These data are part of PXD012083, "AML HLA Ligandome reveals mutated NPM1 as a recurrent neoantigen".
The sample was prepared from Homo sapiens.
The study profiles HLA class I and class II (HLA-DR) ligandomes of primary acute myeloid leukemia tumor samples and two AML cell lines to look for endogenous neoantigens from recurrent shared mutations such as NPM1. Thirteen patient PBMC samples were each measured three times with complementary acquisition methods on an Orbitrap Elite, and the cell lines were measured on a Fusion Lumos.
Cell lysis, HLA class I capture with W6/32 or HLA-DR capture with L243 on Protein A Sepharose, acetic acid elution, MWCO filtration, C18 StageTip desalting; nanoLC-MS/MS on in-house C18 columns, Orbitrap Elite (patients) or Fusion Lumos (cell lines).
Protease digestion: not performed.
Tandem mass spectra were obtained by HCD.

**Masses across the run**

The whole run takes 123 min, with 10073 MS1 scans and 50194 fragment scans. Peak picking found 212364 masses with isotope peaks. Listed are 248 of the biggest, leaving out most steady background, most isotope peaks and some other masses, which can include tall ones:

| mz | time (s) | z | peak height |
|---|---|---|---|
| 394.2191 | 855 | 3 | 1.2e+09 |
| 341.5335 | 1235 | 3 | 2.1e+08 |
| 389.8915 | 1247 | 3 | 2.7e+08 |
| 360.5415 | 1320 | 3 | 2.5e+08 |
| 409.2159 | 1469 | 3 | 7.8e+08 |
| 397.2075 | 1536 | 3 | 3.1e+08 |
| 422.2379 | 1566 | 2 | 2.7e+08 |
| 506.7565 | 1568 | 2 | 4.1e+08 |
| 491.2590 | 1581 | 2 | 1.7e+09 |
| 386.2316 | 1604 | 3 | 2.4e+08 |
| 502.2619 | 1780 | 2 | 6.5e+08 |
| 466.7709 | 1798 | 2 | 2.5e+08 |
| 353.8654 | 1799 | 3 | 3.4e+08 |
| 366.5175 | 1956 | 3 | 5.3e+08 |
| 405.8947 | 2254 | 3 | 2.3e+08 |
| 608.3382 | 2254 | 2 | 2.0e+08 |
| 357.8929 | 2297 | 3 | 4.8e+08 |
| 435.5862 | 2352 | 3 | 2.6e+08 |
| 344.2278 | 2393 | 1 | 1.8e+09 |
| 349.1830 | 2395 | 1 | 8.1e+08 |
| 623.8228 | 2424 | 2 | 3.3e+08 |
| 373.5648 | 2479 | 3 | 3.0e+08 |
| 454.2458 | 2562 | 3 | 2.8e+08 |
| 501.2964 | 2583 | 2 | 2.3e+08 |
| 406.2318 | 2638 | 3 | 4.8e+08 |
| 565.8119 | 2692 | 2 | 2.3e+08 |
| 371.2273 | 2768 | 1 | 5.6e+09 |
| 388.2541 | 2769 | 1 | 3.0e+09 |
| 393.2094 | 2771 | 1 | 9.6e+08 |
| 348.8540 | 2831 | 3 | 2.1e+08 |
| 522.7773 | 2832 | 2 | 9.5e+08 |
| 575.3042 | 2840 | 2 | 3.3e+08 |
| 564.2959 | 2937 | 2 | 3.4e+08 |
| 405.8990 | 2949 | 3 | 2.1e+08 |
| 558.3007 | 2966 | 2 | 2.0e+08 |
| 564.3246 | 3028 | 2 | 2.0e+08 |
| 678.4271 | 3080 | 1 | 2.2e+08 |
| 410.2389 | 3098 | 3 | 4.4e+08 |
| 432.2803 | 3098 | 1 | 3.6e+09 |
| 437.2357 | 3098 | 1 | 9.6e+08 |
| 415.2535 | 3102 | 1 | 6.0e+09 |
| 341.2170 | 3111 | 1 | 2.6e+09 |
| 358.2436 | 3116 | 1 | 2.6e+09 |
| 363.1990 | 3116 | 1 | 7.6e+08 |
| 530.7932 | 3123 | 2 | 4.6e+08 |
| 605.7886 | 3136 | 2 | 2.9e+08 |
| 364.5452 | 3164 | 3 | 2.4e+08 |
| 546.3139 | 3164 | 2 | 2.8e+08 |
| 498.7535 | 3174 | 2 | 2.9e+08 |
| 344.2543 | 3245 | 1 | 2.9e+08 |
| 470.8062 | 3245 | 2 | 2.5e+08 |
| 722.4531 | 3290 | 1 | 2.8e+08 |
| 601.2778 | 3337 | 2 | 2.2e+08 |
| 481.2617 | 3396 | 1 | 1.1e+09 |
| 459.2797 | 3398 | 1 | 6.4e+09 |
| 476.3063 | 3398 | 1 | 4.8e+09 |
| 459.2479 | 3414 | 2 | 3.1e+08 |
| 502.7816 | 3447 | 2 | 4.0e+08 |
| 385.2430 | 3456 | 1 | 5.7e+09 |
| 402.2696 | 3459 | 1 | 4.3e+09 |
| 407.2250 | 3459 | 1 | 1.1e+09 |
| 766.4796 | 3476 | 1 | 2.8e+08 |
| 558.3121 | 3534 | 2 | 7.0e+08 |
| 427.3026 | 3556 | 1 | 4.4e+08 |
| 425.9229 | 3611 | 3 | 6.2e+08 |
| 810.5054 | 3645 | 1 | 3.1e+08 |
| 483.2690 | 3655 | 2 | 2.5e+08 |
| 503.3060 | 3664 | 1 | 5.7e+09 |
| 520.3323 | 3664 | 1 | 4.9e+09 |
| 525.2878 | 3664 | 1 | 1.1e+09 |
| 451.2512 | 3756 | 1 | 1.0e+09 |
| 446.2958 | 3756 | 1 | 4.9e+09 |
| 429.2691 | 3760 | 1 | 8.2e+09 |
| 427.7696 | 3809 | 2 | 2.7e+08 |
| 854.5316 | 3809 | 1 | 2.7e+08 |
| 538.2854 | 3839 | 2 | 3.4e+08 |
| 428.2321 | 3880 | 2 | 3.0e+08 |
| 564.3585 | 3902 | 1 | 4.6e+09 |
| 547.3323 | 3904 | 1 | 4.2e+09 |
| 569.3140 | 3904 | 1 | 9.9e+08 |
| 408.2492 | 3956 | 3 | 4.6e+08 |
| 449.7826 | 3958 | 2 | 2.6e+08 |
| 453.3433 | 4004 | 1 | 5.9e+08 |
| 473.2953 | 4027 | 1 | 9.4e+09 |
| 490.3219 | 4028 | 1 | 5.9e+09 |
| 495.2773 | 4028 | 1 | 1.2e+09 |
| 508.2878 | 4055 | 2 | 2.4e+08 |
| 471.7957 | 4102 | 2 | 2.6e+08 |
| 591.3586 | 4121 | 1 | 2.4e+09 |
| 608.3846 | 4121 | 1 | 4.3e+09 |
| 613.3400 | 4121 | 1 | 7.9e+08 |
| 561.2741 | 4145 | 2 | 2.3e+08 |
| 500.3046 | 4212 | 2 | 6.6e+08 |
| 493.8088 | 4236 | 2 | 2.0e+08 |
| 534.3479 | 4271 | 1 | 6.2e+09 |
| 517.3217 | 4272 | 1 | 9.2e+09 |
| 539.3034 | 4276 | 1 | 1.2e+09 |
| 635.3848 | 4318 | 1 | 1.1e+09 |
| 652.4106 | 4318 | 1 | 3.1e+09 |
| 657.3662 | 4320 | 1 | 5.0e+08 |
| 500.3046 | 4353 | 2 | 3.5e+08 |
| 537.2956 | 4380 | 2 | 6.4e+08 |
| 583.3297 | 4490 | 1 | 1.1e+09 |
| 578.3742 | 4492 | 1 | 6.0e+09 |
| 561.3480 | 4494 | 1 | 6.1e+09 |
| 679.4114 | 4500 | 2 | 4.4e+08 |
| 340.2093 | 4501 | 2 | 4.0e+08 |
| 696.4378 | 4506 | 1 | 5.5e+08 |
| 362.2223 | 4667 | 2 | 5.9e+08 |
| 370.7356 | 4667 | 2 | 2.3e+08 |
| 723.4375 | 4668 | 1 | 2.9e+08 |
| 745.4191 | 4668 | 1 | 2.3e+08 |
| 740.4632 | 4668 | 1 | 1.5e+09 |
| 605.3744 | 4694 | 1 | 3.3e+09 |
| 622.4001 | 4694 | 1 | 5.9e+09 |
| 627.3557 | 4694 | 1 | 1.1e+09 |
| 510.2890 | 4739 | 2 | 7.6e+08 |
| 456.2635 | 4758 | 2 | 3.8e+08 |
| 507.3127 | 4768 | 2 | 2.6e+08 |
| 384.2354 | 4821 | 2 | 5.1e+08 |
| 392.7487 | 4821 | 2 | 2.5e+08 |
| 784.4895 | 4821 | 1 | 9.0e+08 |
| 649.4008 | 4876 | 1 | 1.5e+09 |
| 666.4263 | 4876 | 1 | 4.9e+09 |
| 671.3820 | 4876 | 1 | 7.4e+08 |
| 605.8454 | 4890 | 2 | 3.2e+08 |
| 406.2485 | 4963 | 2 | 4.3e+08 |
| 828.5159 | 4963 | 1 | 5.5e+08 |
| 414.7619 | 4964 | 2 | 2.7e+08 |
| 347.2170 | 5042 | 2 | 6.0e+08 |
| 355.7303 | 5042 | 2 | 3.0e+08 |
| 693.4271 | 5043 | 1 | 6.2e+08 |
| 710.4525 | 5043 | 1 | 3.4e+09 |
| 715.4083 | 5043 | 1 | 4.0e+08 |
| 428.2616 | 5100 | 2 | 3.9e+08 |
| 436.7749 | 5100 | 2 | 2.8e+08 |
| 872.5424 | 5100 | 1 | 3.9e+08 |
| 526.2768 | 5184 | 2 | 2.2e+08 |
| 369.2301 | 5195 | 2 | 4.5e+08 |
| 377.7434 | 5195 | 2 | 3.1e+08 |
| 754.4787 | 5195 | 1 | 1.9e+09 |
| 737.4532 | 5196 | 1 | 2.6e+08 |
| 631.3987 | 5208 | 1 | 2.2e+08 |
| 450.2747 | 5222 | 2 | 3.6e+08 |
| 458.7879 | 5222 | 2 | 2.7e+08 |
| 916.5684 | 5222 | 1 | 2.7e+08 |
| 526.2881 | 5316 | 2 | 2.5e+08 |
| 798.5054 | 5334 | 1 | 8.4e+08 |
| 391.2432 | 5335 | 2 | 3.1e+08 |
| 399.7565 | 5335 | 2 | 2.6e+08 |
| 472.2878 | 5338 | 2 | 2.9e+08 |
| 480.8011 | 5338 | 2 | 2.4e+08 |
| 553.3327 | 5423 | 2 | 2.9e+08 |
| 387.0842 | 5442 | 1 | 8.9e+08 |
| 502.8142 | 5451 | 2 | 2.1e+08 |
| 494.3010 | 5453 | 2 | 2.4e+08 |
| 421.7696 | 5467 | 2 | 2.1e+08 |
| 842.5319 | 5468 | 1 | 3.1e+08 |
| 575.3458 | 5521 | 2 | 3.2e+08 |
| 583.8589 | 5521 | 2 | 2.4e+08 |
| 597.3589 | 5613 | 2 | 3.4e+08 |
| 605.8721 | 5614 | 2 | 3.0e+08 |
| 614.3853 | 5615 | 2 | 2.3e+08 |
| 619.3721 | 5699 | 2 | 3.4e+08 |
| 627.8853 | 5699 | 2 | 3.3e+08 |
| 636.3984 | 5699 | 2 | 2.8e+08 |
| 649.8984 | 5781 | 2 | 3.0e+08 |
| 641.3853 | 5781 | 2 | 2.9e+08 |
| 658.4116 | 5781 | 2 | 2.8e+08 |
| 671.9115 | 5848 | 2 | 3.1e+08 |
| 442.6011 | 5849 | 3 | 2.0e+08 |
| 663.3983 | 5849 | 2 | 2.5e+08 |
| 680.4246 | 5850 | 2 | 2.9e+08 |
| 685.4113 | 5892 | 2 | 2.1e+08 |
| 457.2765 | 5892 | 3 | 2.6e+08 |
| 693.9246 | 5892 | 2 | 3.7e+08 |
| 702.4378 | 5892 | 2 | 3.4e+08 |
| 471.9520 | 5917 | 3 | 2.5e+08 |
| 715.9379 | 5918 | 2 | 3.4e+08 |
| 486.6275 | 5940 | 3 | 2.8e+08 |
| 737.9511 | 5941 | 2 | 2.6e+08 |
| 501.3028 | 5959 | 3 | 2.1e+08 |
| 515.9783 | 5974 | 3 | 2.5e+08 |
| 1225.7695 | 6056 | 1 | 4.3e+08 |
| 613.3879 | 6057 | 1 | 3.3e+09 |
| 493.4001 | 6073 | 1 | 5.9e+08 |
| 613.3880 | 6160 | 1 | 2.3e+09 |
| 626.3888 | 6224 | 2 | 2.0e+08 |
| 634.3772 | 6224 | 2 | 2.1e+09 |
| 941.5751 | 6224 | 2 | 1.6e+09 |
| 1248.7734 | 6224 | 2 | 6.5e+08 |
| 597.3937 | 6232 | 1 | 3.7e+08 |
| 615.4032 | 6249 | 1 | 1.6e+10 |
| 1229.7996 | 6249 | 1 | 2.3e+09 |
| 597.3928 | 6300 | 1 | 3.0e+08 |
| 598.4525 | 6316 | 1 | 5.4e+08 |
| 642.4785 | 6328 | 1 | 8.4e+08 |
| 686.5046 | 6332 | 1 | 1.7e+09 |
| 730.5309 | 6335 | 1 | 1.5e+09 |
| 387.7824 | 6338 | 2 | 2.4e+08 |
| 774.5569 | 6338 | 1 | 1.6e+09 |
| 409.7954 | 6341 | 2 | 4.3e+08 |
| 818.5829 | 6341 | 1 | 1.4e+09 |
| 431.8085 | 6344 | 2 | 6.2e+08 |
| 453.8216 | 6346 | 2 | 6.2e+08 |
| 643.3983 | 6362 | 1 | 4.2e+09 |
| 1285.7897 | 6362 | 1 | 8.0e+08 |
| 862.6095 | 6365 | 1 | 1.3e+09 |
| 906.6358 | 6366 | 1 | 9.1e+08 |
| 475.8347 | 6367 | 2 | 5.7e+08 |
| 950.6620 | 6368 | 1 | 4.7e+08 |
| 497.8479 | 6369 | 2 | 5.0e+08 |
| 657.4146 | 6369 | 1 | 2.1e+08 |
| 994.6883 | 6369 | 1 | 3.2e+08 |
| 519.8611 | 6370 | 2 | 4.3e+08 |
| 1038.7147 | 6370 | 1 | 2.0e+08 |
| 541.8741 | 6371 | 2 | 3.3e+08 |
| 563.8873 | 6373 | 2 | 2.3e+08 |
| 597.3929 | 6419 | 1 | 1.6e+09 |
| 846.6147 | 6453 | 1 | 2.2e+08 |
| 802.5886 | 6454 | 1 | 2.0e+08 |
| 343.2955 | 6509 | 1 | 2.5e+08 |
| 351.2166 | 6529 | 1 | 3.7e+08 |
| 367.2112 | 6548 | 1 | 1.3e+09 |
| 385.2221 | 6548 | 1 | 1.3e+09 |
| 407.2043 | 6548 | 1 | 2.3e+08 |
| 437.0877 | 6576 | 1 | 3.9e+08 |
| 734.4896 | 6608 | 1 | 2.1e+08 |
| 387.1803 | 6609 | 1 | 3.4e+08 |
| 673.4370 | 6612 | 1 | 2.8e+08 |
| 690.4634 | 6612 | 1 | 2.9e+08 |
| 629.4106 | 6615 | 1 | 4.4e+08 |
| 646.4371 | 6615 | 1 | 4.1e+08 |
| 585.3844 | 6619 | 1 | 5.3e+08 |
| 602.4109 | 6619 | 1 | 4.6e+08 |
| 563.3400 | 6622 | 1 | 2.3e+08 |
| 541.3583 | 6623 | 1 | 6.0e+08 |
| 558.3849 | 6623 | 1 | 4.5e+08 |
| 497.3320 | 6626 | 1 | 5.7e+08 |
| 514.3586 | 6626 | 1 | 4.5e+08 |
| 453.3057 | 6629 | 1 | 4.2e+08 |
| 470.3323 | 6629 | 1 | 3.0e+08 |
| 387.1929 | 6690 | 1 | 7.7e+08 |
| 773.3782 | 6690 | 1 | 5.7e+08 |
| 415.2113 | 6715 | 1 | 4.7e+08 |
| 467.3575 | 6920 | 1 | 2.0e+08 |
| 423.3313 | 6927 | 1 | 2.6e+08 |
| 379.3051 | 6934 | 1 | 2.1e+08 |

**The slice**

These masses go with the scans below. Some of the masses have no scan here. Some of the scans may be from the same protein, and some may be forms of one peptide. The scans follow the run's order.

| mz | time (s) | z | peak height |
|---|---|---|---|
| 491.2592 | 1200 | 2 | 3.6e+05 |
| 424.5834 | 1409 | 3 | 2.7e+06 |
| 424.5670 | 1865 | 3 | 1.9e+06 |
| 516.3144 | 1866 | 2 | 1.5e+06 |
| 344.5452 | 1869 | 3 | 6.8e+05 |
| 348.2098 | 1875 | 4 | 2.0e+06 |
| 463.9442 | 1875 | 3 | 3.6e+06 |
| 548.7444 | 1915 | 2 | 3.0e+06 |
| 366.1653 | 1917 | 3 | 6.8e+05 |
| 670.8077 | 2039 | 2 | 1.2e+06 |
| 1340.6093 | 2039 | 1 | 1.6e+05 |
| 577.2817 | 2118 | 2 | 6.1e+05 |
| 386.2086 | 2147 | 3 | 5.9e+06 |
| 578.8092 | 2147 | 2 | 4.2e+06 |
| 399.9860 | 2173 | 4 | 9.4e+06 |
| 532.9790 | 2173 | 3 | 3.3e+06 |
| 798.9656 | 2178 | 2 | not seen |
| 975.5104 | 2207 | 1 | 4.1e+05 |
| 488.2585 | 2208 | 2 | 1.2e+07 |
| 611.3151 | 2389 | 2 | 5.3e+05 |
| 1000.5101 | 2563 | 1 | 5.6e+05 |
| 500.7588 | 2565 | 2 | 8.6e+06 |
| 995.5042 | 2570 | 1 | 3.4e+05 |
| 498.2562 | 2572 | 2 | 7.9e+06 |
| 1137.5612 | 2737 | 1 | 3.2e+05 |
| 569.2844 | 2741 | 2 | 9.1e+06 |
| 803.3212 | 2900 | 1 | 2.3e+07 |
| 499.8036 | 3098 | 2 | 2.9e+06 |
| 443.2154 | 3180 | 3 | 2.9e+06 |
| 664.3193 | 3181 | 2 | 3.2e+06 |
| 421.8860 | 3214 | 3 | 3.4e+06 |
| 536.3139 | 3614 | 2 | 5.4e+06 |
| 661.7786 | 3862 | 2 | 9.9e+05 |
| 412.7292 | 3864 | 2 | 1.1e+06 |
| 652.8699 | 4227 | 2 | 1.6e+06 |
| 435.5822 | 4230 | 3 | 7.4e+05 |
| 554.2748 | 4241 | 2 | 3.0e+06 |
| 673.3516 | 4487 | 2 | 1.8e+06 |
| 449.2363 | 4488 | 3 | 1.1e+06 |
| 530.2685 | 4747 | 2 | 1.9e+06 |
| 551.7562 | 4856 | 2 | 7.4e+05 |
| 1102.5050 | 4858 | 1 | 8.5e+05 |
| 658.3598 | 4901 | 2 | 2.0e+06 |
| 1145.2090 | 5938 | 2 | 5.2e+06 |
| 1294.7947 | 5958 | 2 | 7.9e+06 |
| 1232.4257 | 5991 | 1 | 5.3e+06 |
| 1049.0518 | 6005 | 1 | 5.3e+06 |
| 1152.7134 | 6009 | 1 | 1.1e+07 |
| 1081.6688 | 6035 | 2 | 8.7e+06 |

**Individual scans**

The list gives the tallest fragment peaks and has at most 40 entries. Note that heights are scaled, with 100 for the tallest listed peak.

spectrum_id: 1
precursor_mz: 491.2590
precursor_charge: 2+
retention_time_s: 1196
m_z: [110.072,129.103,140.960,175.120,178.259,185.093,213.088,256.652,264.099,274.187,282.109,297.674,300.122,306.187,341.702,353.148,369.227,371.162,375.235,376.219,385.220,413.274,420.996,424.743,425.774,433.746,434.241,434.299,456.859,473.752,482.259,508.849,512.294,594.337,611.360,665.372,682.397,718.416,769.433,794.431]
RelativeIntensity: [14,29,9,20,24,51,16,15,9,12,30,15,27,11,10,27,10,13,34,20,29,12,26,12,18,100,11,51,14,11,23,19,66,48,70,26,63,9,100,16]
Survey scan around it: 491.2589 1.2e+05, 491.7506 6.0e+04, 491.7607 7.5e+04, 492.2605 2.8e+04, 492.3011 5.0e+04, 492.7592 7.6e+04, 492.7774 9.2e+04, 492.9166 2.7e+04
Fragment annotation:
175.120  y1
274.187  y2
375.235  y3
512.294  y4
256.652  y4²⁺
611.360  y5
306.187  y5²⁺
682.397  y6
341.702  y6²⁺
769.433  y7
385.220  y7²⁺
433.746  y8²⁺
213.088  b2
300.122  b3
371.162  b4
594.337  y5-NH3
297.674  y5-NH3²⁺
665.372  y6-NH3
376.219  y7-H2O²⁺
424.743  y8-H2O²⁺
282.109  b3-H2O
353.148  b4-H2O
185.093  a2
482.259  p-H2O²⁺
110.072  H immonium
ID: DPSAVHTVR - 0.99
Source protein: Inversin (INVS, Q9Y283)

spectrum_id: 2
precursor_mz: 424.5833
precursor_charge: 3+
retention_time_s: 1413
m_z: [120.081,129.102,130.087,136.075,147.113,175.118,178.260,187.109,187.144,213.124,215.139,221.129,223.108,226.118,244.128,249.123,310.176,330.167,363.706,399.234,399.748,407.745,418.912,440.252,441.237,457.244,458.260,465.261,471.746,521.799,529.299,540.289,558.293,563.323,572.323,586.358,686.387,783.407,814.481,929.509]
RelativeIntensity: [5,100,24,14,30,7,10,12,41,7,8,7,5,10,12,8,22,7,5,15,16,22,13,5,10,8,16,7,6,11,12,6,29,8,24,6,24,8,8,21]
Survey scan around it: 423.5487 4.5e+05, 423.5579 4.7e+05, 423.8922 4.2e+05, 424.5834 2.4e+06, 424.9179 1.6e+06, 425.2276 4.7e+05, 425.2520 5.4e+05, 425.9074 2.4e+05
Fragment annotation:
147.113  y1
310.176  y2
457.244  y3
558.293  y4
686.387  y5
814.481  y6
407.745  y6²⁺
929.509  y7
465.261  y7²⁺
521.799  y8²⁺
572.323  y9²⁺
458.260  b4
586.358  b5
563.323  b9²⁺
129.102  y1-H2O
130.087  y1-NH3
399.234  y6-NH3²⁺
213.124  b2-NH3
440.252  b4-H2O
441.237  b4-NH3
418.912  p-NH3³⁺
187.144  TI-CO internal
215.139  TI internal
221.129  TF-CO internal
244.128  DK internal
249.123  TF internal
330.167  TID internal
120.081  F immonium
136.075  Y immonium
ID: KTIDKKTFYK - 0.99
Source protein: Transcription initiation factor TFIID subunit 7 (TAF7, Q15545)

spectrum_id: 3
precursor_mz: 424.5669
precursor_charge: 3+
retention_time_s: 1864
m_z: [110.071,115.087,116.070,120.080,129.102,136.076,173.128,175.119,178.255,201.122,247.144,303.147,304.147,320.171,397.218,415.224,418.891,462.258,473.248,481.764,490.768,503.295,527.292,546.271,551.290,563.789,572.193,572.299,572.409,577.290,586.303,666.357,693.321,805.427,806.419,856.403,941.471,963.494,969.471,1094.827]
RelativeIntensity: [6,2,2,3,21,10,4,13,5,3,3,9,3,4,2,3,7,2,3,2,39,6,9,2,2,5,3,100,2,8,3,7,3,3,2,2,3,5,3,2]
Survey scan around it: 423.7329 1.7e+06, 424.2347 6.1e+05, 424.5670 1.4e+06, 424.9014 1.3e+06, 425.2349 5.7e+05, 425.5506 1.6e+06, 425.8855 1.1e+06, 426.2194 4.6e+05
Fragment annotation:
175.119  y1
503.295  y5
666.357  y6
462.258  y8²⁺
490.768  y9²⁺
572.299  y10²⁺
805.427  y7-NH3
963.494  y9-NH3
481.764  y9-H2O²⁺
563.789  y10-NH3²⁺
418.891  p-NH3³⁺
173.128  SL-CO internal
201.122  SL internal
320.171  RY internal
136.076  Y immonium
ID: KYGTRYGASLR - 0.99
Source protein: Large ribosomal subunit protein eL43 (RPL37A, P61513)

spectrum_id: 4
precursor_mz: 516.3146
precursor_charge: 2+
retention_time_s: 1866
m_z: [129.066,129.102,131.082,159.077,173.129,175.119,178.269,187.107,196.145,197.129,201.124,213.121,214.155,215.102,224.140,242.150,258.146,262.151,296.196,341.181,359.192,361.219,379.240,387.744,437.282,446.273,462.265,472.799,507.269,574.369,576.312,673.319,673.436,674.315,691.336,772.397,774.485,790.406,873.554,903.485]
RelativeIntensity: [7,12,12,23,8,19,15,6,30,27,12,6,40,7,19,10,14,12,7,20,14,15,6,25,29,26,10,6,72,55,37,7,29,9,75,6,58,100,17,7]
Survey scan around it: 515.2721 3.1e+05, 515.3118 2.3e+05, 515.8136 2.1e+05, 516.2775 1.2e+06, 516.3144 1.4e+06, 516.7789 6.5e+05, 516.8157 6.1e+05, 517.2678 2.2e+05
Fragment annotation:
175.119  y1
446.273  y4
574.369  y5
673.436  y6
774.485  y7
387.744  y7²⁺
873.554  y8
437.282  y8²⁺
472.799  y9²⁺
159.077  b2
258.146  b3
359.192  b4
341.181  b4-H2O
131.082  a2
ID: SAVTVKSAIR - 0.99
Source protein: Large ribosomal subunit protein eL43 (RPL37A, P61513)
Another precursor seems to contribute: QIVDNTVSR/2 at m/z 516.28, with b2 242.150, y2 262.151, y3 361.219, y4 462.265, y5 576.312, y6 691.336, y7 790.406, y8 903.485

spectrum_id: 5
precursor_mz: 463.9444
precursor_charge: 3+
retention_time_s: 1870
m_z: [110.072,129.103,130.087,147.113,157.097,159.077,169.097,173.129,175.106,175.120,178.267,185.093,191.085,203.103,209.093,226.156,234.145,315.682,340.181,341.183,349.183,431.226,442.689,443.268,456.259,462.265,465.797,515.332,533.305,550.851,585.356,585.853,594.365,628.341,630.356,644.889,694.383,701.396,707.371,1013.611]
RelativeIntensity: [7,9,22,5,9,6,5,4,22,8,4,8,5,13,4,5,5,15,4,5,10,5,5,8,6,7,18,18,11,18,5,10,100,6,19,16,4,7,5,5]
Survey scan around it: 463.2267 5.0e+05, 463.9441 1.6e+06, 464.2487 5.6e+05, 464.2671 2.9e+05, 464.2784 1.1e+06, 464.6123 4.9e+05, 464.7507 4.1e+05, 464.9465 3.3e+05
Fragment annotation:
175.120  y1
465.797  y8²⁺
550.851  y10²⁺
594.365  y11²⁺
644.889  y12²⁺
203.103  b2
585.853  y11-NH3²⁺
185.093  b2-H2O
175.106  a2
159.077  SA internal
ID: TTSAVTVKSAIRR - 0.98
Source protein: Large ribosomal subunit protein eL43 (RPL37A, P61513)

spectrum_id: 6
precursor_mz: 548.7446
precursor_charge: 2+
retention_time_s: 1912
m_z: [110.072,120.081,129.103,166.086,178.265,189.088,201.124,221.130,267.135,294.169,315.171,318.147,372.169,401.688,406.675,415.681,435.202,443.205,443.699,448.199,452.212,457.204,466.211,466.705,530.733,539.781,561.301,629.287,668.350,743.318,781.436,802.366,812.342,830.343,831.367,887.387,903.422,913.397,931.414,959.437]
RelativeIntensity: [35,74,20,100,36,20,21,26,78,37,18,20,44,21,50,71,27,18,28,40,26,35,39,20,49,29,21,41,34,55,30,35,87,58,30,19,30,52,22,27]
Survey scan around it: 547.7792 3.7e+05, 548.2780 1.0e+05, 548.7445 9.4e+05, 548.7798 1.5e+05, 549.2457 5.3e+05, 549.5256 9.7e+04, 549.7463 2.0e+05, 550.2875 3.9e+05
Fragment annotation:
166.086  y1
267.135  y2
959.437  y9
294.169  b2
629.287  b5
743.318  b7
372.169  b7²⁺
830.343  b8
415.681  b8²⁺
931.414  b9
466.211  b9²⁺
812.342  b8-H2O
406.675  b8-H2O²⁺
913.397  b9-H2O
457.204  b9-H2O²⁺
802.366  a8
189.088  ST internal
110.072  H immonium
120.081  F immonium
ID: HRYGDGGSTF - 0.99
Source protein: Heterogeneous nuclear ribonucleoprotein H (HNRNPH1, P31943)

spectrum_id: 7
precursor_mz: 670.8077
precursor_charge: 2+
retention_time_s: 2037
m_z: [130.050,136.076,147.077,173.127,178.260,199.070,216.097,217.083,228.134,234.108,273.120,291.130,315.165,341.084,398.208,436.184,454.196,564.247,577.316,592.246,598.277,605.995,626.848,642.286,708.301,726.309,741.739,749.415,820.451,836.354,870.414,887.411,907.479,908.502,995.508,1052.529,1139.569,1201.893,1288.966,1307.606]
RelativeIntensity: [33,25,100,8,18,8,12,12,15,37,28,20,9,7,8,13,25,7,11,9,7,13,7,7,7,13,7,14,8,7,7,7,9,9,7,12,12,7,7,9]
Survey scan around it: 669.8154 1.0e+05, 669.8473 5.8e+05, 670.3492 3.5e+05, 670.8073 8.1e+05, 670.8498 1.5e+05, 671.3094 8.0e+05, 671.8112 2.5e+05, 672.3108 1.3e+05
Fragment annotation:
147.077  y1
234.108  y2
291.130  y3
454.196  y4
726.309  y8
228.134  b2
315.165  b3
887.411  b11
130.050  y1-NH3
216.097  y2-H2O
217.083  y2-NH3
273.120  y3-H2O
436.184  y4-H2O
564.247  y6-H2O
708.301  y8-H2O
836.354  y10-H2O
398.208  b4-H2O
598.277  b7-NH3
136.076  Y immonium
ID: LNSTAGASGGAYGSQ - 0.99
Source protein: Heterogeneous nuclear ribonucleoprotein H (HNRNPH1, P31943) (or a close relative)

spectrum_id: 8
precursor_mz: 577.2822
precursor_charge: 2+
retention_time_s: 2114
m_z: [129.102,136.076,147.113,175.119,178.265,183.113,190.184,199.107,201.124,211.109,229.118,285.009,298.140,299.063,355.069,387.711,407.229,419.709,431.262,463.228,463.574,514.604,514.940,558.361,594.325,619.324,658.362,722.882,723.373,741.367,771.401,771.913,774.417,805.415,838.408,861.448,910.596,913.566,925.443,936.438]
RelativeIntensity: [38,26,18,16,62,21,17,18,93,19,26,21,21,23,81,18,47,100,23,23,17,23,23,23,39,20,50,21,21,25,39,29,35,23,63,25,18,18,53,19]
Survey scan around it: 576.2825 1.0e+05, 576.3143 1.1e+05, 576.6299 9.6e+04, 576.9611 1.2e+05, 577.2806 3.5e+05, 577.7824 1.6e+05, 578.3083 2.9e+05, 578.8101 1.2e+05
Fragment annotation:
147.113  y1
431.262  y4
594.325  y5
741.367  y6
838.408  y7
419.709  y7²⁺
925.443  y8
463.228  y8²⁺
229.118  b2
129.102  y1-H2O
774.417  y7-CH4SO
387.711  y7-CH4SO²⁺
861.448  y8-CH4SO
211.109  b2-H2O
298.140  b3-H2O
201.124  a2
136.076  Y immonium
ID: EVSPM(ox)YGVQK - 0.99
Source protein: Growth hormone-inducible transmembrane protein (GHITM, Q9H3K2)

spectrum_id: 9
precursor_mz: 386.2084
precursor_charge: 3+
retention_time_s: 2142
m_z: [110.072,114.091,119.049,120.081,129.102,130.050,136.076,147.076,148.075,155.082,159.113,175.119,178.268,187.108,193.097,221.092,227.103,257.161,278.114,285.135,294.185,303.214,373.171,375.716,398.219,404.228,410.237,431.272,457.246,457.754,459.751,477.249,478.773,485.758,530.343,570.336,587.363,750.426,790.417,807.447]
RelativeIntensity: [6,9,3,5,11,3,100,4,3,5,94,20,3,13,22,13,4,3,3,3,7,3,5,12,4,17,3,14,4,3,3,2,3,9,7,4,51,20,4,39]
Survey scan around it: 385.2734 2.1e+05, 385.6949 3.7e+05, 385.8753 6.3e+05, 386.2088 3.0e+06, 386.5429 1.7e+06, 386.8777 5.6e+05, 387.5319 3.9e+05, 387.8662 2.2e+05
Fragment annotation:
175.119  y1
303.214  y2
431.272  y3
530.343  y4
587.363  y5
294.185  y5²⁺
750.426  y6
375.716  y6²⁺
807.447  y7
404.228  y7²⁺
485.758  y8²⁺
187.108  b2
257.161  y4-NH3²⁺
570.336  y5-NH3
790.417  y7-NH3
477.249  y8-NH3²⁺
159.113  a2
193.097  YG-CO internal
221.092  YG internal
278.114  GYG internal
136.076  Y immonium
ID: SVYGYGVQKR - 0.99
Source protein: Far upstream element-binding protein 3 (FUBP3, Q96I24)

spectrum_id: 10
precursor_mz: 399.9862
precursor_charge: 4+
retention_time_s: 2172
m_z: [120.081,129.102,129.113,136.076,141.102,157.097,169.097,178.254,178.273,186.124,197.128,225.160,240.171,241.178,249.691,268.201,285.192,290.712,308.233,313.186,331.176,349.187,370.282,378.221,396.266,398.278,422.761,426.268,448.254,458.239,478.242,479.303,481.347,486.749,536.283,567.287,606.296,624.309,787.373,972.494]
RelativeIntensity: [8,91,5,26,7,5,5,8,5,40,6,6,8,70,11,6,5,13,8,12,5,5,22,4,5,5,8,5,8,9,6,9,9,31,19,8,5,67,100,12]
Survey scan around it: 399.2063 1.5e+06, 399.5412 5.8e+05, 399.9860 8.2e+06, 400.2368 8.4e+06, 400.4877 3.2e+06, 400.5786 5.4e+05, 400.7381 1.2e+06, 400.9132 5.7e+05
Fragment annotation:
567.287  y5
624.309  y6
787.373  y7
458.239  y8²⁺
972.494  y9
486.749  y9²⁺
536.283  y10²⁺
129.102  b2²⁺
606.296  y6-H2O
240.171  b2-NH3
396.266  b4-NH3
157.097  VG internal
186.124  GK internal
285.192  KVG internal
349.187  GKY internal
398.278  KVGI internal
448.254  VGKY internal
478.242  YGTR internal
129.113  R immonium
136.076  Y immonium
ID: KKVGIVGKYGTRYGA - 0.99
Source protein: Large ribosomal subunit protein eL43 (RPL37A, P61513)

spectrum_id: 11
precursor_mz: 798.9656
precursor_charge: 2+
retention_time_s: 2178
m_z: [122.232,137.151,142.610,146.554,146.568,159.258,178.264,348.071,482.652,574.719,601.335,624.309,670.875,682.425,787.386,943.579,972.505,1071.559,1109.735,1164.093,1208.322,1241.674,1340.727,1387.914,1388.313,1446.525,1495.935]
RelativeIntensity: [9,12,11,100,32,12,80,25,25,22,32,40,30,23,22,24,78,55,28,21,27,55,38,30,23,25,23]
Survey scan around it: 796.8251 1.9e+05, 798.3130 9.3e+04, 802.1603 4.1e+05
The same neutral mass as scan 10, at another charge and at about the same time. The peaks in common include scan 10's y6, y7 and y9.
Fragment annotation:
624.309  y6
787.386  y7
972.505  y9
1071.559  y10
1241.674  y12
1340.727  y13
670.875  y13²⁺
ID: KKVGIVGKYGTRYGA - 0.90
Source protein: Large ribosomal subunit protein eL43 (RPL37A, P61513)

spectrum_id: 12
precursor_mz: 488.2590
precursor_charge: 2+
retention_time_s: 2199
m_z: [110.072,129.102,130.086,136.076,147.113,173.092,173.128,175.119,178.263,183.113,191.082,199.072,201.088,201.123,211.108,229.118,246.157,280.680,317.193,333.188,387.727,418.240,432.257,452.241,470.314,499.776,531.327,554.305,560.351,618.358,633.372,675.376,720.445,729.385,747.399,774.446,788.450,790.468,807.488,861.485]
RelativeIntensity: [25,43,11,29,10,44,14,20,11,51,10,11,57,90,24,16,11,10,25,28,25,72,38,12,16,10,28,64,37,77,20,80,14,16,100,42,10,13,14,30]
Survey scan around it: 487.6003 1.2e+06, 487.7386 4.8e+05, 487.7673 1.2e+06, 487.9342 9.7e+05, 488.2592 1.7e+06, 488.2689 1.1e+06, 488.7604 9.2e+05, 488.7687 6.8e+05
Fragment annotation:
175.119  y1
246.157  y2
317.193  y3
418.240  y4
531.327  y5
618.358  y6
747.399  y7
229.118  b2
729.385  y7-H2O
211.108  b2-H2O
201.123  a2
ID: EVESLTAAR - 0.99
Source protein: Pachytene checkpoint protein 2 homolog (TRIP13, Q15645)

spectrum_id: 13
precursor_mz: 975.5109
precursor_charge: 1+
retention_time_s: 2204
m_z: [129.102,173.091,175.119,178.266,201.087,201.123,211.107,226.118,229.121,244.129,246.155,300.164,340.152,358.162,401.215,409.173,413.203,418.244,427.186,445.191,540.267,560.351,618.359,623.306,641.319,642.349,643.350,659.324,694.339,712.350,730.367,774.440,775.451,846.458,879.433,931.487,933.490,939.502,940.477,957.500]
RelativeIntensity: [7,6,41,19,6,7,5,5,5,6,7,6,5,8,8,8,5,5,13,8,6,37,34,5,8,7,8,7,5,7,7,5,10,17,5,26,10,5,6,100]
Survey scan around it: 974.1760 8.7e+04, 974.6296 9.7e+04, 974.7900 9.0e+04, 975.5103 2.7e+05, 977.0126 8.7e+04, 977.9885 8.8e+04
The same neutral mass as scan 12, in a different charge state and at about the same time. Recurring here: that scan's b2, y1, y2, y4 and y6.
Fragment annotation:
175.119  y1
246.155  y2
418.244  y4
618.359  y6
846.458  y8
229.121  b2
358.162  b3
445.191  b4
659.324  b6
730.367  b7
401.215  y4-NH3
427.186  b4-H2O
540.267  b5-H2O
641.319  b6-H2O
712.350  b7-H2O
201.123  a2
957.500  p-H2O
173.091  TA internal
226.118  TAA-H2O internal
244.129  TAA internal
ID: EVESLTAAR - 0.99
Source protein: Pachytene checkpoint protein 2 homolog (TRIP13, Q15645)

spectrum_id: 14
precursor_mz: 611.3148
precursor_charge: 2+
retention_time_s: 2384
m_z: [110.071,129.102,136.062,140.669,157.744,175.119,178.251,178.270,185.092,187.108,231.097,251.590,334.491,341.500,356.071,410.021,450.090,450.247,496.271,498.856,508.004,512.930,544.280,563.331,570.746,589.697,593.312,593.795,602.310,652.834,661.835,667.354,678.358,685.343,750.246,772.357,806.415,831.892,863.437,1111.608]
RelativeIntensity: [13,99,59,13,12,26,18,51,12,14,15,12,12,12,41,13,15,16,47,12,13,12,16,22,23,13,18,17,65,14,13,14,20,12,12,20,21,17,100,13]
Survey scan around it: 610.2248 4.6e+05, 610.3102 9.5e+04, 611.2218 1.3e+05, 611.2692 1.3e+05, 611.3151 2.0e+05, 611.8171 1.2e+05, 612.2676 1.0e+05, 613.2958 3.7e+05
Fragment annotation:
175.119  y1
450.247  y3
563.331  y4
678.358  y5
806.415  y6
863.437  y7
496.271  y8²⁺
231.097  b2
602.310  p-H2O²⁺
ID: ETKGQDIFQR - 0.99
Source protein: DnaJ homolog subfamily C member 13 (DNAJC13, O75165)

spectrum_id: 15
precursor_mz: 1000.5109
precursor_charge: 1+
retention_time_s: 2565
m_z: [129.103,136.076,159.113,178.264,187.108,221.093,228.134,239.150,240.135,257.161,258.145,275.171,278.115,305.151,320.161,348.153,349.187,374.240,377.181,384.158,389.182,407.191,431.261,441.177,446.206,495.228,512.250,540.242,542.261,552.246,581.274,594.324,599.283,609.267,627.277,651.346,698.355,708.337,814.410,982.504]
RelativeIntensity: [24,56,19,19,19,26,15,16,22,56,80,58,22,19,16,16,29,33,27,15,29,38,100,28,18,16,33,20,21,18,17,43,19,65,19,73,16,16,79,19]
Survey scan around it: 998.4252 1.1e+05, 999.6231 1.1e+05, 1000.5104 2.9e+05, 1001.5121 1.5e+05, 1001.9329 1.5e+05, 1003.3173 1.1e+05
Against scan 9, the neutral mass is about 156.10 Da lighter. Shared peaks include that scan's b2. Moved by the same mass: that scan's y3 to 275.171 (y2 here), y4 to 374.240 (y3 here), y5 to 431.261 (y4 here), y6 to 594.324 (y5 here), y7 to 651.346 (y6 here).
Fragment annotation:
275.171  y2
374.240  y3
431.261  y4
594.324  y5
651.346  y6
814.410  y7
187.108  b2
407.191  b4
627.277  b6
129.103  y1-H2O
257.161  y2-H2O
389.182  b4-H2O
552.246  b5-H2O
609.267  b6-H2O
708.337  b7-H2O
159.113  a2
599.283  a6
982.504  p-H2O
221.093  YG internal
228.134  VQ internal
278.115  GYG internal
320.161  VYG internal
377.181  GYGV internal
384.158  YGY internal
441.177  YGYG internal
136.076  Y immonium
ID: SVYGYGVQK - 0.99
Source protein: Far upstream element-binding protein 3 (FUBP3, Q96I24)

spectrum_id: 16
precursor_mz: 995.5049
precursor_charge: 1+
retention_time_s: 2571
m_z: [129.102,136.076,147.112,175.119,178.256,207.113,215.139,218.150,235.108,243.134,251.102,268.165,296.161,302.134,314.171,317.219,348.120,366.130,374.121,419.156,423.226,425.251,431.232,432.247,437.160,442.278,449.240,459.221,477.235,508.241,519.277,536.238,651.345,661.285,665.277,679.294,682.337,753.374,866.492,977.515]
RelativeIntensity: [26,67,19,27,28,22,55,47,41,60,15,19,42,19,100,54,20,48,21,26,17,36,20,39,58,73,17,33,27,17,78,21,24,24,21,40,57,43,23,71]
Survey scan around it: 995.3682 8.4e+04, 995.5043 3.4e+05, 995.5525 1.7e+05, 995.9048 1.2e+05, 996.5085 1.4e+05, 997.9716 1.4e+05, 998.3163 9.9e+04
Fragment annotation:
147.112  y1
218.150  y2
317.219  y3
432.247  y4
519.277  y5
682.337  y6
753.374  y7
243.134  b2
314.171  b3
477.235  b4
679.294  b6
129.102  y1-H2O
459.221  b4-H2O
661.285  b6-H2O
215.139  a2
449.240  a4
207.113  AY-CO internal
235.108  AY internal
251.102  YS internal
302.134  SDV internal
348.120  YSD-H2O internal
366.130  YSD internal
136.076  Y immonium
ID: EIAYSDVAK - 0.99
Source protein: Chloride intracellular channel protein 4 (CLIC4, Q9Y696)

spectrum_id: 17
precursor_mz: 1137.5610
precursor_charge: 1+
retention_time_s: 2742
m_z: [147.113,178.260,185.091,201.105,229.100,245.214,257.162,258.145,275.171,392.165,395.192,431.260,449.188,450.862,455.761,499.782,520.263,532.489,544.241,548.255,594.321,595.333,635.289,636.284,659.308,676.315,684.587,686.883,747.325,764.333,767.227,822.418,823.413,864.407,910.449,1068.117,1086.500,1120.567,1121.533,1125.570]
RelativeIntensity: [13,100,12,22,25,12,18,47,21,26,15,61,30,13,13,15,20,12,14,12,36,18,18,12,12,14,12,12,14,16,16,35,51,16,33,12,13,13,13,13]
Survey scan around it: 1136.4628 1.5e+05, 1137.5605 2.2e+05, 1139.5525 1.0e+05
Against scan 8, this peptide measures about 16.00 Da lighter. The peaks in common include that scan's y1, y4 and y5. Shifted by that mass: scan 8's y7 to 822.418.
Fragment annotation:
147.113  y1
275.171  y2
431.260  y4
594.321  y5
822.418  y7
544.241  b5
764.333  b7
257.162  y2-H2O
392.165  PMY internal
548.255  PMYGV internal
676.315  PMYGVQ internal
ID: EVSPMYGVQK - 0.99
Source protein: Growth hormone-inducible transmembrane protein (GHITM, Q9H3K2)

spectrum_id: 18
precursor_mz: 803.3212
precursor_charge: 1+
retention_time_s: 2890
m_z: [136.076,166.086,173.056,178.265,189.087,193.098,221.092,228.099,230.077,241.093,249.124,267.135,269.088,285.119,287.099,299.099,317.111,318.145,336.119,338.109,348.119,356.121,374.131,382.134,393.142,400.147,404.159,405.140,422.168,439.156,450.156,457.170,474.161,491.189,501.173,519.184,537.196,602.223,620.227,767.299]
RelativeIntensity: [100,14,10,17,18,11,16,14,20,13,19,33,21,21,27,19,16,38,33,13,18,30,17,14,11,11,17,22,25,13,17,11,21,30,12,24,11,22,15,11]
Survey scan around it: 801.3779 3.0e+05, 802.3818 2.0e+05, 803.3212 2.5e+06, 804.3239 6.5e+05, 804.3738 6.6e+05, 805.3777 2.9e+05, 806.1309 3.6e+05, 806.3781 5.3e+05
Against scan 6, the neutral mass is about 293.16 Da lighter. The peaks in common include scan 6's y1 and y2. Shifted by that mass: scan 6's b5 to 336.119 (b3 here), b7 to 450.156 (b5 here), b8 to 537.196 (b6 here).
Fragment annotation:
166.086  y1
267.135  y2
221.092  b2
336.119  b3
393.142  b4
450.156  b5
537.196  b6
249.124  y2-H2O
519.184  b6-H2O
620.227  b7-H2O
193.098  a2
422.168  a5
230.077  GDG internal
287.099  GDGG internal
317.111  DGGS internal
136.076  Y immonium
ID: YGDGGSTF - 0.99
Source protein: Heterogeneous nuclear ribonucleoprotein H (HNRNPH1, P31943)

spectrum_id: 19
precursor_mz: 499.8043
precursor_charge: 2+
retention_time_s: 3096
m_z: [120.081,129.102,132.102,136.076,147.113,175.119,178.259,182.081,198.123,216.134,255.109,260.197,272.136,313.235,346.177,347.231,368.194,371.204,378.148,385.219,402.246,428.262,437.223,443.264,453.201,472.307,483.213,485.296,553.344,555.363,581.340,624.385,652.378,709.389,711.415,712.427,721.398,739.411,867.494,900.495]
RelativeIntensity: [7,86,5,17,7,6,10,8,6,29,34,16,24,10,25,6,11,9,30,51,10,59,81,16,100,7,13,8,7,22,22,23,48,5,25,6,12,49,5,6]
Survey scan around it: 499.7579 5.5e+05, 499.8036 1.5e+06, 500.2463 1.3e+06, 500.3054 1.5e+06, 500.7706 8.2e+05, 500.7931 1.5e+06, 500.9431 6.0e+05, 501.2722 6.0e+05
Fragment annotation:
132.102  y1
260.197  y2
347.231  y3
272.136  b2
371.204  b3
581.340  b5
652.378  b6
739.411  b7
255.109  b2-NH3
721.398  b7-H2O
553.344  a5
624.385  a6
711.415  a7
ID: DRVPLASKL - 0.99
Source protein: Transcription initiation factor TFIID subunit 7 (TAF7, Q15545)

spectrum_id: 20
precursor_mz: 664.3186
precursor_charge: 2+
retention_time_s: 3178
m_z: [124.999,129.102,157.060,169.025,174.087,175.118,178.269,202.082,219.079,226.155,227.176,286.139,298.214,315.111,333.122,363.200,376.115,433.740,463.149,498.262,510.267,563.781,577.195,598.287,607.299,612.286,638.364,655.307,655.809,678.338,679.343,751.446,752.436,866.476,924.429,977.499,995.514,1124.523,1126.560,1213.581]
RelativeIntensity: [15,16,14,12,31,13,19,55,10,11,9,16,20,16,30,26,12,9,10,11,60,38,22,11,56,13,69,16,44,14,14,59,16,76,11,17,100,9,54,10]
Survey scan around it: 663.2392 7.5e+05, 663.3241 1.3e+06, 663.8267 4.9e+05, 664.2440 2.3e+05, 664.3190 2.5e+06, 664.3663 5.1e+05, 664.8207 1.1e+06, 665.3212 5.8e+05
Fragment annotation:
175.118  y1
363.200  y3
510.267  y4
638.364  y5
751.446  y6
866.476  y7
433.740  y7²⁺
995.514  y8
498.262  y8²⁺
1126.560  y9
563.781  y9²⁺
1213.581  y10
607.299  y10²⁺
202.082  b2
333.122  b3
577.195  b5
977.499  y8-H2O
598.287  y10-H2O²⁺
315.111  b3-H2O
174.087  a2
655.307  p-H2O²⁺
655.809  p-NH3²⁺
219.079  SM internal
376.115  MED internal
463.149  SMED internal
ID: NSMEDIKFSTR - 0.99
Source protein: Chloride intracellular channel protein 4 (CLIC4, Q9Y696)

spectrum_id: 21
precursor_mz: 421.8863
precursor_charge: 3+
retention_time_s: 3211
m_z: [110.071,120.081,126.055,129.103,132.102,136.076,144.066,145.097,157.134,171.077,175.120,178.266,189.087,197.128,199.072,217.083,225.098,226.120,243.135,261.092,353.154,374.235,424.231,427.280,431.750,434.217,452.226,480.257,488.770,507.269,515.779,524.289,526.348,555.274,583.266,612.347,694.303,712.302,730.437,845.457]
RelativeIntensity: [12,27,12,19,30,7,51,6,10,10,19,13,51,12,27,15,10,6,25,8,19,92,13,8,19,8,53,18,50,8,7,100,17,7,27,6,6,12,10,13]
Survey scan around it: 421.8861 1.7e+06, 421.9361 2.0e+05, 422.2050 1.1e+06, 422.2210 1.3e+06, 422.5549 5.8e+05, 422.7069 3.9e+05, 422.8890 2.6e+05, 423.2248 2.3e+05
Fragment annotation:
175.120  y1
374.235  y6²⁺
431.750  y7²⁺
488.770  y8²⁺
524.289  y9²⁺
217.083  b2
427.280  y3-NH3
526.348  y4-NH3
730.437  y6-NH3
845.457  y7-NH3
480.257  y8-NH3²⁺
515.779  y9-NH3²⁺
199.072  b2-H2O
189.087  a2
120.081  F immonium
ID: DTANDGFVRLR - 0.99
Source protein: Heterogeneous nuclear ribonucleoprotein H (HNRNPH1, P31943) (or a close relative)

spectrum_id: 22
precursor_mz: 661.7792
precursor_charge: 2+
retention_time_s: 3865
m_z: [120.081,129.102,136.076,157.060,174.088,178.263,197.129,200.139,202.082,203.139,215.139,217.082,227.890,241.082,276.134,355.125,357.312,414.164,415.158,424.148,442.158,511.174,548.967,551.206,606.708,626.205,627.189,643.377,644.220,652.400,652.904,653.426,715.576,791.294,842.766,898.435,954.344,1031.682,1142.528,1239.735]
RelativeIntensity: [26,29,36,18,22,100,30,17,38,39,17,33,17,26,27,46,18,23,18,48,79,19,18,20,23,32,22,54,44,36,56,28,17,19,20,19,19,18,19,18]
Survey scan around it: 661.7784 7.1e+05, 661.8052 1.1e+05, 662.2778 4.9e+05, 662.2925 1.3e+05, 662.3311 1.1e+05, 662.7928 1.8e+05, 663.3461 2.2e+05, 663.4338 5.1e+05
Fragment annotation:
203.139  y2
241.082  b2
355.125  b3
442.158  b4
644.220  b6
791.294  b7
424.148  b4-H2O
511.174  b5-H2O
626.205  b6-H2O
627.189  b6-NH3
414.164  a4
120.081  F immonium
ID: (pyro)-QENSSDFQSNIA - 0.99
Source protein: Heterogeneous nuclear ribonucleoprotein H (HNRNPH1, P31943)

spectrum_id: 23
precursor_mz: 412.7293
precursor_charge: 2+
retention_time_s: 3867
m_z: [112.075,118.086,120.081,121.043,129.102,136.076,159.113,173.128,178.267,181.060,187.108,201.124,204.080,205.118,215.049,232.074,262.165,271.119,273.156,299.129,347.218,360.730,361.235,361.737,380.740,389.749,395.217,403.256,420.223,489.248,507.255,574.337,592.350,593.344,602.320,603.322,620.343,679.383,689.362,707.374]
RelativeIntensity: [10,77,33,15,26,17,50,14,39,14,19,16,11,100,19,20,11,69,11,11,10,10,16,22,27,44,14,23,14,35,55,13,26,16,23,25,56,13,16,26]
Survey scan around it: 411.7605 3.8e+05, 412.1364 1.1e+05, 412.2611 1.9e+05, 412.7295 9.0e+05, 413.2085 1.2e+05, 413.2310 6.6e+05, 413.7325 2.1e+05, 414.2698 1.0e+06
Fragment annotation:
118.086  y1
205.118  y2
273.156  b3
420.223  b4
507.255  b5
620.343  b6
707.374  b7
187.108  y2-H2O
489.248  b5-H2O
689.362  b7-H2O
592.350  a6
679.383  a7
173.128  SL-CO internal
201.124  SL internal
120.081  F immonium
ID: KGSFSLSV - 0.99
Source protein: Tyrosine-protein kinase Lyn (LYN, P07948)

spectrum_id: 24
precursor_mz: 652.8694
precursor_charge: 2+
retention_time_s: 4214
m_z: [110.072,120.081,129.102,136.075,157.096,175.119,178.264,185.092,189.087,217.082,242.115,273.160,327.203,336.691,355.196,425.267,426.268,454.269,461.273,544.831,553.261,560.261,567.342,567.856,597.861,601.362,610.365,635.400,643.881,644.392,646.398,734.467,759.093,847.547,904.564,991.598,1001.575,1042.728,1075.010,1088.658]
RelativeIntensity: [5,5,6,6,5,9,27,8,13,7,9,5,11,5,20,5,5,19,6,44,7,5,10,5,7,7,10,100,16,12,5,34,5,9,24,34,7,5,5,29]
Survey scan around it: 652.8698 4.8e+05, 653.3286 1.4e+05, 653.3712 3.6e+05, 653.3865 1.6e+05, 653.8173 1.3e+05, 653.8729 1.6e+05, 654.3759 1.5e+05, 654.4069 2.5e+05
Fragment annotation:
175.119  y1
425.267  y3
635.400  y5
734.467  y6
847.547  y7
904.564  y8
991.598  y9
1088.658  y10
544.831  y10²⁺
217.082  b2
553.261  b6-H2O
189.087  a2
157.096  PS-CO internal
185.092  PS internal
242.115  PSG internal
355.196  PSGL internal
454.269  PSGLV internal
110.072  H immonium
ID: DTPSGLVPLHLR - 0.99
Source protein: SWI/SNF complex subunit SMARCC1 (SMARCC1, Q92922)

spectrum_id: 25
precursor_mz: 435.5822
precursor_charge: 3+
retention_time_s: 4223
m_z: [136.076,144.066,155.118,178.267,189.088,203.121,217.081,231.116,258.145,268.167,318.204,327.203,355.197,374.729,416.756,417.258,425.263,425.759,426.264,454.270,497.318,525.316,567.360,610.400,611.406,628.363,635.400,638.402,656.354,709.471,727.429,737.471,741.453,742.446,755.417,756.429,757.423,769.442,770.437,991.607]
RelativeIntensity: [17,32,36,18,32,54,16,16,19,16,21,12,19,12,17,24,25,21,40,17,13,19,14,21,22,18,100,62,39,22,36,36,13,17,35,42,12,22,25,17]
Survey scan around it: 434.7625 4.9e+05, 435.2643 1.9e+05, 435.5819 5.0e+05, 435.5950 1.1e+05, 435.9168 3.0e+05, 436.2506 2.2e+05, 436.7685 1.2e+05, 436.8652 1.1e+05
The same neutral mass as scan 24, in a different charge state and at about the same time. The peaks in common include scan 24's b2, y3, y5 and y9.
Fragment annotation:
425.263  y3
635.400  y5
318.204  y5²⁺
991.607  y9
217.081  b2
189.088  a2
258.145  SGL internal
355.197  PSGL internal
454.270  PSGLV internal
ID: DTPSGLVPLHLR - 0.90
Source protein: SWI/SNF complex subunit SMARCC1 (SMARCC1, Q92922)

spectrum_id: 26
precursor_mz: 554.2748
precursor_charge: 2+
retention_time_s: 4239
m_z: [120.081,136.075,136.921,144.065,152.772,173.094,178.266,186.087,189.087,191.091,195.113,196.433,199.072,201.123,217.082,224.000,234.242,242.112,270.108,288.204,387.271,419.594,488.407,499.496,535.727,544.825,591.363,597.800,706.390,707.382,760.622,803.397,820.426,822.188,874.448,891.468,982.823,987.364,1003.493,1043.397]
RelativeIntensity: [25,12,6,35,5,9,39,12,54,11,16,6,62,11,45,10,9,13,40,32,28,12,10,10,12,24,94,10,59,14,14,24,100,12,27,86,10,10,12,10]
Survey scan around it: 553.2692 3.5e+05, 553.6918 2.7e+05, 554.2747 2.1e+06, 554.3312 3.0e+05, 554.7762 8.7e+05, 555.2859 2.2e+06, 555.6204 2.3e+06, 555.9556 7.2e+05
Fragment annotation:
288.204  y2
387.271  y3
591.363  y5
706.390  y6
820.426  y7
891.468  y8
217.082  b2
874.448  y8-NH3
199.072  b2-H2O
270.108  b3-H2O
189.087  a2
173.094  TA internal
186.087  AN internal
120.081  F immonium
ID: DTANDGFVRL - 0.99
Source protein: Heterogeneous nuclear ribonucleoprotein H (HNRNPH1, P31943) (or a close relative)

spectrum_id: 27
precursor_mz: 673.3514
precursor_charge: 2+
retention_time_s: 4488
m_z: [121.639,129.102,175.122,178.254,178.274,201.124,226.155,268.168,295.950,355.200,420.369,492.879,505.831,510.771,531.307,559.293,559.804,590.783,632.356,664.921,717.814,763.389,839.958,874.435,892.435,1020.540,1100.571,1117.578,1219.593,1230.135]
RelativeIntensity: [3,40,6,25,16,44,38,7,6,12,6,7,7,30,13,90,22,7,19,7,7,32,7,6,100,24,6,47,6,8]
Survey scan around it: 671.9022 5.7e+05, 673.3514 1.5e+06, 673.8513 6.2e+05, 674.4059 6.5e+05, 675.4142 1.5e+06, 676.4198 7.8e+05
Fragment annotation:
175.122  y1
531.307  y4
632.356  y5
763.389  y6
892.435  y7
1020.540  y8
510.771  y8²⁺
1117.578  y9
559.293  y9²⁺
874.435  y7-H2O
1100.571  y9-NH3
201.124  a2
226.155  PK internal
355.200  PKE internal
ID: DIPKEMTGIWR - 0.99
Source protein: Chloride intracellular channel protein 4 (CLIC4, Q9Y696)

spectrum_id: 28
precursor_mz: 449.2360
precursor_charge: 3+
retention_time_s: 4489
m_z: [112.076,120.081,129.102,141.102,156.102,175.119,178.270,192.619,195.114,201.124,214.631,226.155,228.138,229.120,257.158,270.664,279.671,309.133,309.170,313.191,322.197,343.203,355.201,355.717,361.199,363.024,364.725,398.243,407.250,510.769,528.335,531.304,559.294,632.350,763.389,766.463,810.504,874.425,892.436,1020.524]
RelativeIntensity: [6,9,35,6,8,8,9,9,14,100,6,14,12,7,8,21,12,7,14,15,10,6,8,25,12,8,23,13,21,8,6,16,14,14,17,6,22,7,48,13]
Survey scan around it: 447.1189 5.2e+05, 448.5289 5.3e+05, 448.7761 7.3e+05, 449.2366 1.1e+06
The same neutral mass as scan 27, at another charge and at about the same time. Recurring here: scan 27's y1, y4, y5, y6, y7, y8, y8²⁺ and y9²⁺.
Fragment annotation:
175.119  y1
361.199  y2
531.304  y4
632.350  y5
763.389  y6
892.436  y7
1020.524  y8
510.769  y8²⁺
559.294  y9²⁺
229.120  b2
874.425  y7-H2O
201.124  a2
226.155  PK internal
ID: DIPKEMTGIWR - 0.99
Source protein: Chloride intracellular channel protein 4 (CLIC4, Q9Y696)

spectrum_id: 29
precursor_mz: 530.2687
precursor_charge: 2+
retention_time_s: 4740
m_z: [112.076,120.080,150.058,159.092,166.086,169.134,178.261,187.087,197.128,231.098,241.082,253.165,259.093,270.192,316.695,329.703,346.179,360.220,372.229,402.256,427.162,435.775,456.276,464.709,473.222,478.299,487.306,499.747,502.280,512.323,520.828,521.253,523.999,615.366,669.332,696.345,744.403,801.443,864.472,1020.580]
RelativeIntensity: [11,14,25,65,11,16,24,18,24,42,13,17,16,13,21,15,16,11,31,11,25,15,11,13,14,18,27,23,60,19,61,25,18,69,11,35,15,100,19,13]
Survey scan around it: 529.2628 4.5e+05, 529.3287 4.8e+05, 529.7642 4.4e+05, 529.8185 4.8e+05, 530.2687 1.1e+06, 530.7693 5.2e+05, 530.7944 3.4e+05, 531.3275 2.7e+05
Fragment annotation:
150.058  y1
346.179  y3
502.280  y4
615.366  y5
801.443  y6
259.093  b2
241.082  b2-H2O
427.162  b3-H2O
696.345  b5-H2O
231.098  a2
169.134  PV-CO internal
197.128  PV internal
270.192  LR internal
159.092  W immonium
ID: EEWLRPVM - 0.95
Source protein: SWI/SNF complex subunit SMARCC1 (SMARCC1, Q92922)

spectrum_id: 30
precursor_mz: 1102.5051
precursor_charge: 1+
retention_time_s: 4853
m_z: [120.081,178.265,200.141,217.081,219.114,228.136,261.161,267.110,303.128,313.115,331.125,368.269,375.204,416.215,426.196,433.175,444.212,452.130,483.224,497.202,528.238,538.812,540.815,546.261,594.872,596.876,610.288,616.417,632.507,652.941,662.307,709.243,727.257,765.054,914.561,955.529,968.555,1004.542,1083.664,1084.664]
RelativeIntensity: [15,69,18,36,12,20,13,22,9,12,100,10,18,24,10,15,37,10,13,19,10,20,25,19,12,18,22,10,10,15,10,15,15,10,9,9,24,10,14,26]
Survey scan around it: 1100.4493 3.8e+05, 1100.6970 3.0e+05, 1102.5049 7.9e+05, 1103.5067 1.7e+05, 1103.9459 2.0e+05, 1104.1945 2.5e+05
Fragment annotation:
217.081  b2
331.125  b3
444.212  b4
662.307  b6
303.128  a3
416.215  a4
375.204  NLF internal
120.081  F immonium
ID: SENLFATTGY - 0.90
Source protein: Nucleoporin Nup37 (NUP37, Q8NFH4)

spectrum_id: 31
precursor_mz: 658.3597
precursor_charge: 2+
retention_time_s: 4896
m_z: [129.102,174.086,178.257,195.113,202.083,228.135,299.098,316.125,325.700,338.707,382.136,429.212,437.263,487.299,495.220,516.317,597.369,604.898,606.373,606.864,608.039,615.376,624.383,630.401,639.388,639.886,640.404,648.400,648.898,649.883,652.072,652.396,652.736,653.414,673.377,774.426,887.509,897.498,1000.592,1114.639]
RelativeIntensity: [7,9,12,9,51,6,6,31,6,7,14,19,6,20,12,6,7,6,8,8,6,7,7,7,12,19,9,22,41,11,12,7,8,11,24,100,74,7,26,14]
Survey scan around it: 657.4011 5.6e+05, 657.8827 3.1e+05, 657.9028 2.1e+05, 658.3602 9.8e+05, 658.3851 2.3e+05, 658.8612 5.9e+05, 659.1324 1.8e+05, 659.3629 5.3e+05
Fragment annotation:
487.299  y4
673.377  y5
774.426  y6
887.509  y7
1000.592  y8
1114.639  y9
202.083  b2
316.125  b3
429.212  b4
299.098  b3-NH3
174.086  a2
228.135  NL internal
ID: NSNLITWNRVV - 0.99
Source protein: Pachytene checkpoint protein 2 homolog (TRIP13, Q15645)

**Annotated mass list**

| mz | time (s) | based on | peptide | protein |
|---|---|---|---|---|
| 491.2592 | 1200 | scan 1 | DPSAVHTVR | INVS |
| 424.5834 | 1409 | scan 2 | KTIDKKTFYK | TAF7 |
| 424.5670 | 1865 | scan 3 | KYGTRYGASLR | RPL37A |
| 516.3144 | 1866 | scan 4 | SAVTVKSAIR | RPL37A |
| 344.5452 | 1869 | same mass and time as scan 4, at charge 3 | SAVTVKSAIR | RPL37A |
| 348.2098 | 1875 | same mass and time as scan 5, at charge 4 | TTSAVTVKSAIRR | RPL37A |
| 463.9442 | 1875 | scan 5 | TTSAVTVKSAIRR | RPL37A |
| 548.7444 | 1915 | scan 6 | HRYGDGGSTF | HNRNPH1 |
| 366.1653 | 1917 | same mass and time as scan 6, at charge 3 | HRYGDGGSTF | HNRNPH1 |
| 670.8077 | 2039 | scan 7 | LNSTAGASGGAYGSQ | HNRNPH1 (or a close relative) |
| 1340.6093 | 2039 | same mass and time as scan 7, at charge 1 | LNSTAGASGGAYGSQ | HNRNPH1 (or a close relative) |
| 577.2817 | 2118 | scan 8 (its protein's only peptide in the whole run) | EVSPM(ox)YGVQK | GHITM (rests on one peptide) |
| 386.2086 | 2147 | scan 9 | SVYGYGVQKR | FUBP3 |
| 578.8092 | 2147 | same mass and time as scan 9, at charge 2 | SVYGYGVQKR | FUBP3 |
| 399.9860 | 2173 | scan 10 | KKVGIVGKYGTRYGA | RPL37A |
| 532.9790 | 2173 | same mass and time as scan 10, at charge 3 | KKVGIVGKYGTRYGA | RPL37A |
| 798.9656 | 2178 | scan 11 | KKVGIVGKYGTRYGA | RPL37A |
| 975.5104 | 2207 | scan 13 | EVESLTAAR | TRIP13 |
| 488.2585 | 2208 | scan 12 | EVESLTAAR | TRIP13 |
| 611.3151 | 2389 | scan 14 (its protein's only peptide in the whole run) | ETKGQDIFQR | DNAJC13 (rests on one peptide) |
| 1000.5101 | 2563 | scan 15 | SVYGYGVQK | FUBP3 |
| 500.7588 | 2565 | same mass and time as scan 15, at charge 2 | SVYGYGVQK | FUBP3 |
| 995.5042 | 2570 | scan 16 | EIAYSDVAK | CLIC4 |
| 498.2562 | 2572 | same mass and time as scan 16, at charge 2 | EIAYSDVAK | CLIC4 |
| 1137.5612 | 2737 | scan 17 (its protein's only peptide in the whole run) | EVSPMYGVQK | GHITM (rests on one peptide) |
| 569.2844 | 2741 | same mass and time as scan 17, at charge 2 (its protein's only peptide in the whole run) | EVSPMYGVQK | GHITM (rests on one peptide) |
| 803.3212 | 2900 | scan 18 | YGDGGSTF | HNRNPH1 |
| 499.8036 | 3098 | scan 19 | DRVPLASKL | TAF7 |
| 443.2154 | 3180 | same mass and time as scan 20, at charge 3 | NSMEDIKFSTR | CLIC4 |
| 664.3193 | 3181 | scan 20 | NSMEDIKFSTR | CLIC4 |
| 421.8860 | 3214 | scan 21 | DTANDGFVRLR | HNRNPH1 (or a close relative) |
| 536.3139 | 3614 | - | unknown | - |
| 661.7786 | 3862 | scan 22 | (pyro)-QENSSDFQSNIA | HNRNPH1 |
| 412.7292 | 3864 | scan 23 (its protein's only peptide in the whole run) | KGSFSLSV | LYN (rests on one peptide) |
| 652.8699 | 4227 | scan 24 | DTPSGLVPLHLR | SMARCC1 |
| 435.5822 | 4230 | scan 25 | DTPSGLVPLHLR | SMARCC1 |
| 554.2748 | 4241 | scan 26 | DTANDGFVRL | HNRNPH1 (or a close relative) |
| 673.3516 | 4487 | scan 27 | DIPKEMTGIWR | CLIC4 |
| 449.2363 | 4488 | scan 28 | DIPKEMTGIWR | CLIC4 |
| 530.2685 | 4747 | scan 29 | EEWLRPVM | SMARCC1 |
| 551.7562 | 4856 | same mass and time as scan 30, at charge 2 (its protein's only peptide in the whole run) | SENLFATTGY | NUP37 (rests on one peptide) |
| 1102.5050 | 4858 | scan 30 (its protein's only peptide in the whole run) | SENLFATTGY | NUP37 (rests on one peptide) |
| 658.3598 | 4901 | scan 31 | NSNLITWNRVV | TRIP13 |
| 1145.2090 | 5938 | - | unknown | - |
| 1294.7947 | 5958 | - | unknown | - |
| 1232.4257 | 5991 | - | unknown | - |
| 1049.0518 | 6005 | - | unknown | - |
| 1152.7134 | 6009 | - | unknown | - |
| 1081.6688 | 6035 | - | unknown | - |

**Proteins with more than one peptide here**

- Scans 2 and 19: 2 peptides of Transcription initiation factor TFIID subunit 7 (TAF7, Q15545). These scans cover residues 59-67 and 78-87 of its 349 residues.
- Scans 3, 4, 5, 10 and 11: 4 peptides of Large ribosomal subunit protein eL43 (RPL37A, P61513). These scans cover residues 6-23 and 73-85 of its 92 residues.
- Scans 6, 7, 18, 21, 22 and 26: 6 peptides of Heterogeneous nuclear ribonucleoprotein H (HNRNPH1, P31943). These scans cover residues 106-116, 274-283, 381-395 and 438-449 of its 449 residues. 3 of the peptides could also come from a close relative.
- Scans 9 and 15: 2 peptides of Far upstream element-binding protein 3 (FUBP3, Q96I24). These scans cover residues 49-58 of its 572 residues.
- Scans 12, 13 and 31: 2 peptides of Pachytene checkpoint protein 2 homolog (TRIP13, Q15645). These scans cover residues 165-175 and 253-261 of its 432 residues.
- Scans 16, 20, 27 and 28: 3 peptides of Chloride intracellular channel protein 4 (CLIC4, Q9Y696). These scans cover residues 166-176, 209-219 and 241-249 of its 253 residues.
- Scans 24, 25 and 29: 2 peptides of SWI/SNF complex subunit SMARCC1 (SMARCC1, Q92922). These scans cover residues 216-223 and 561-572 of its 1105 residues.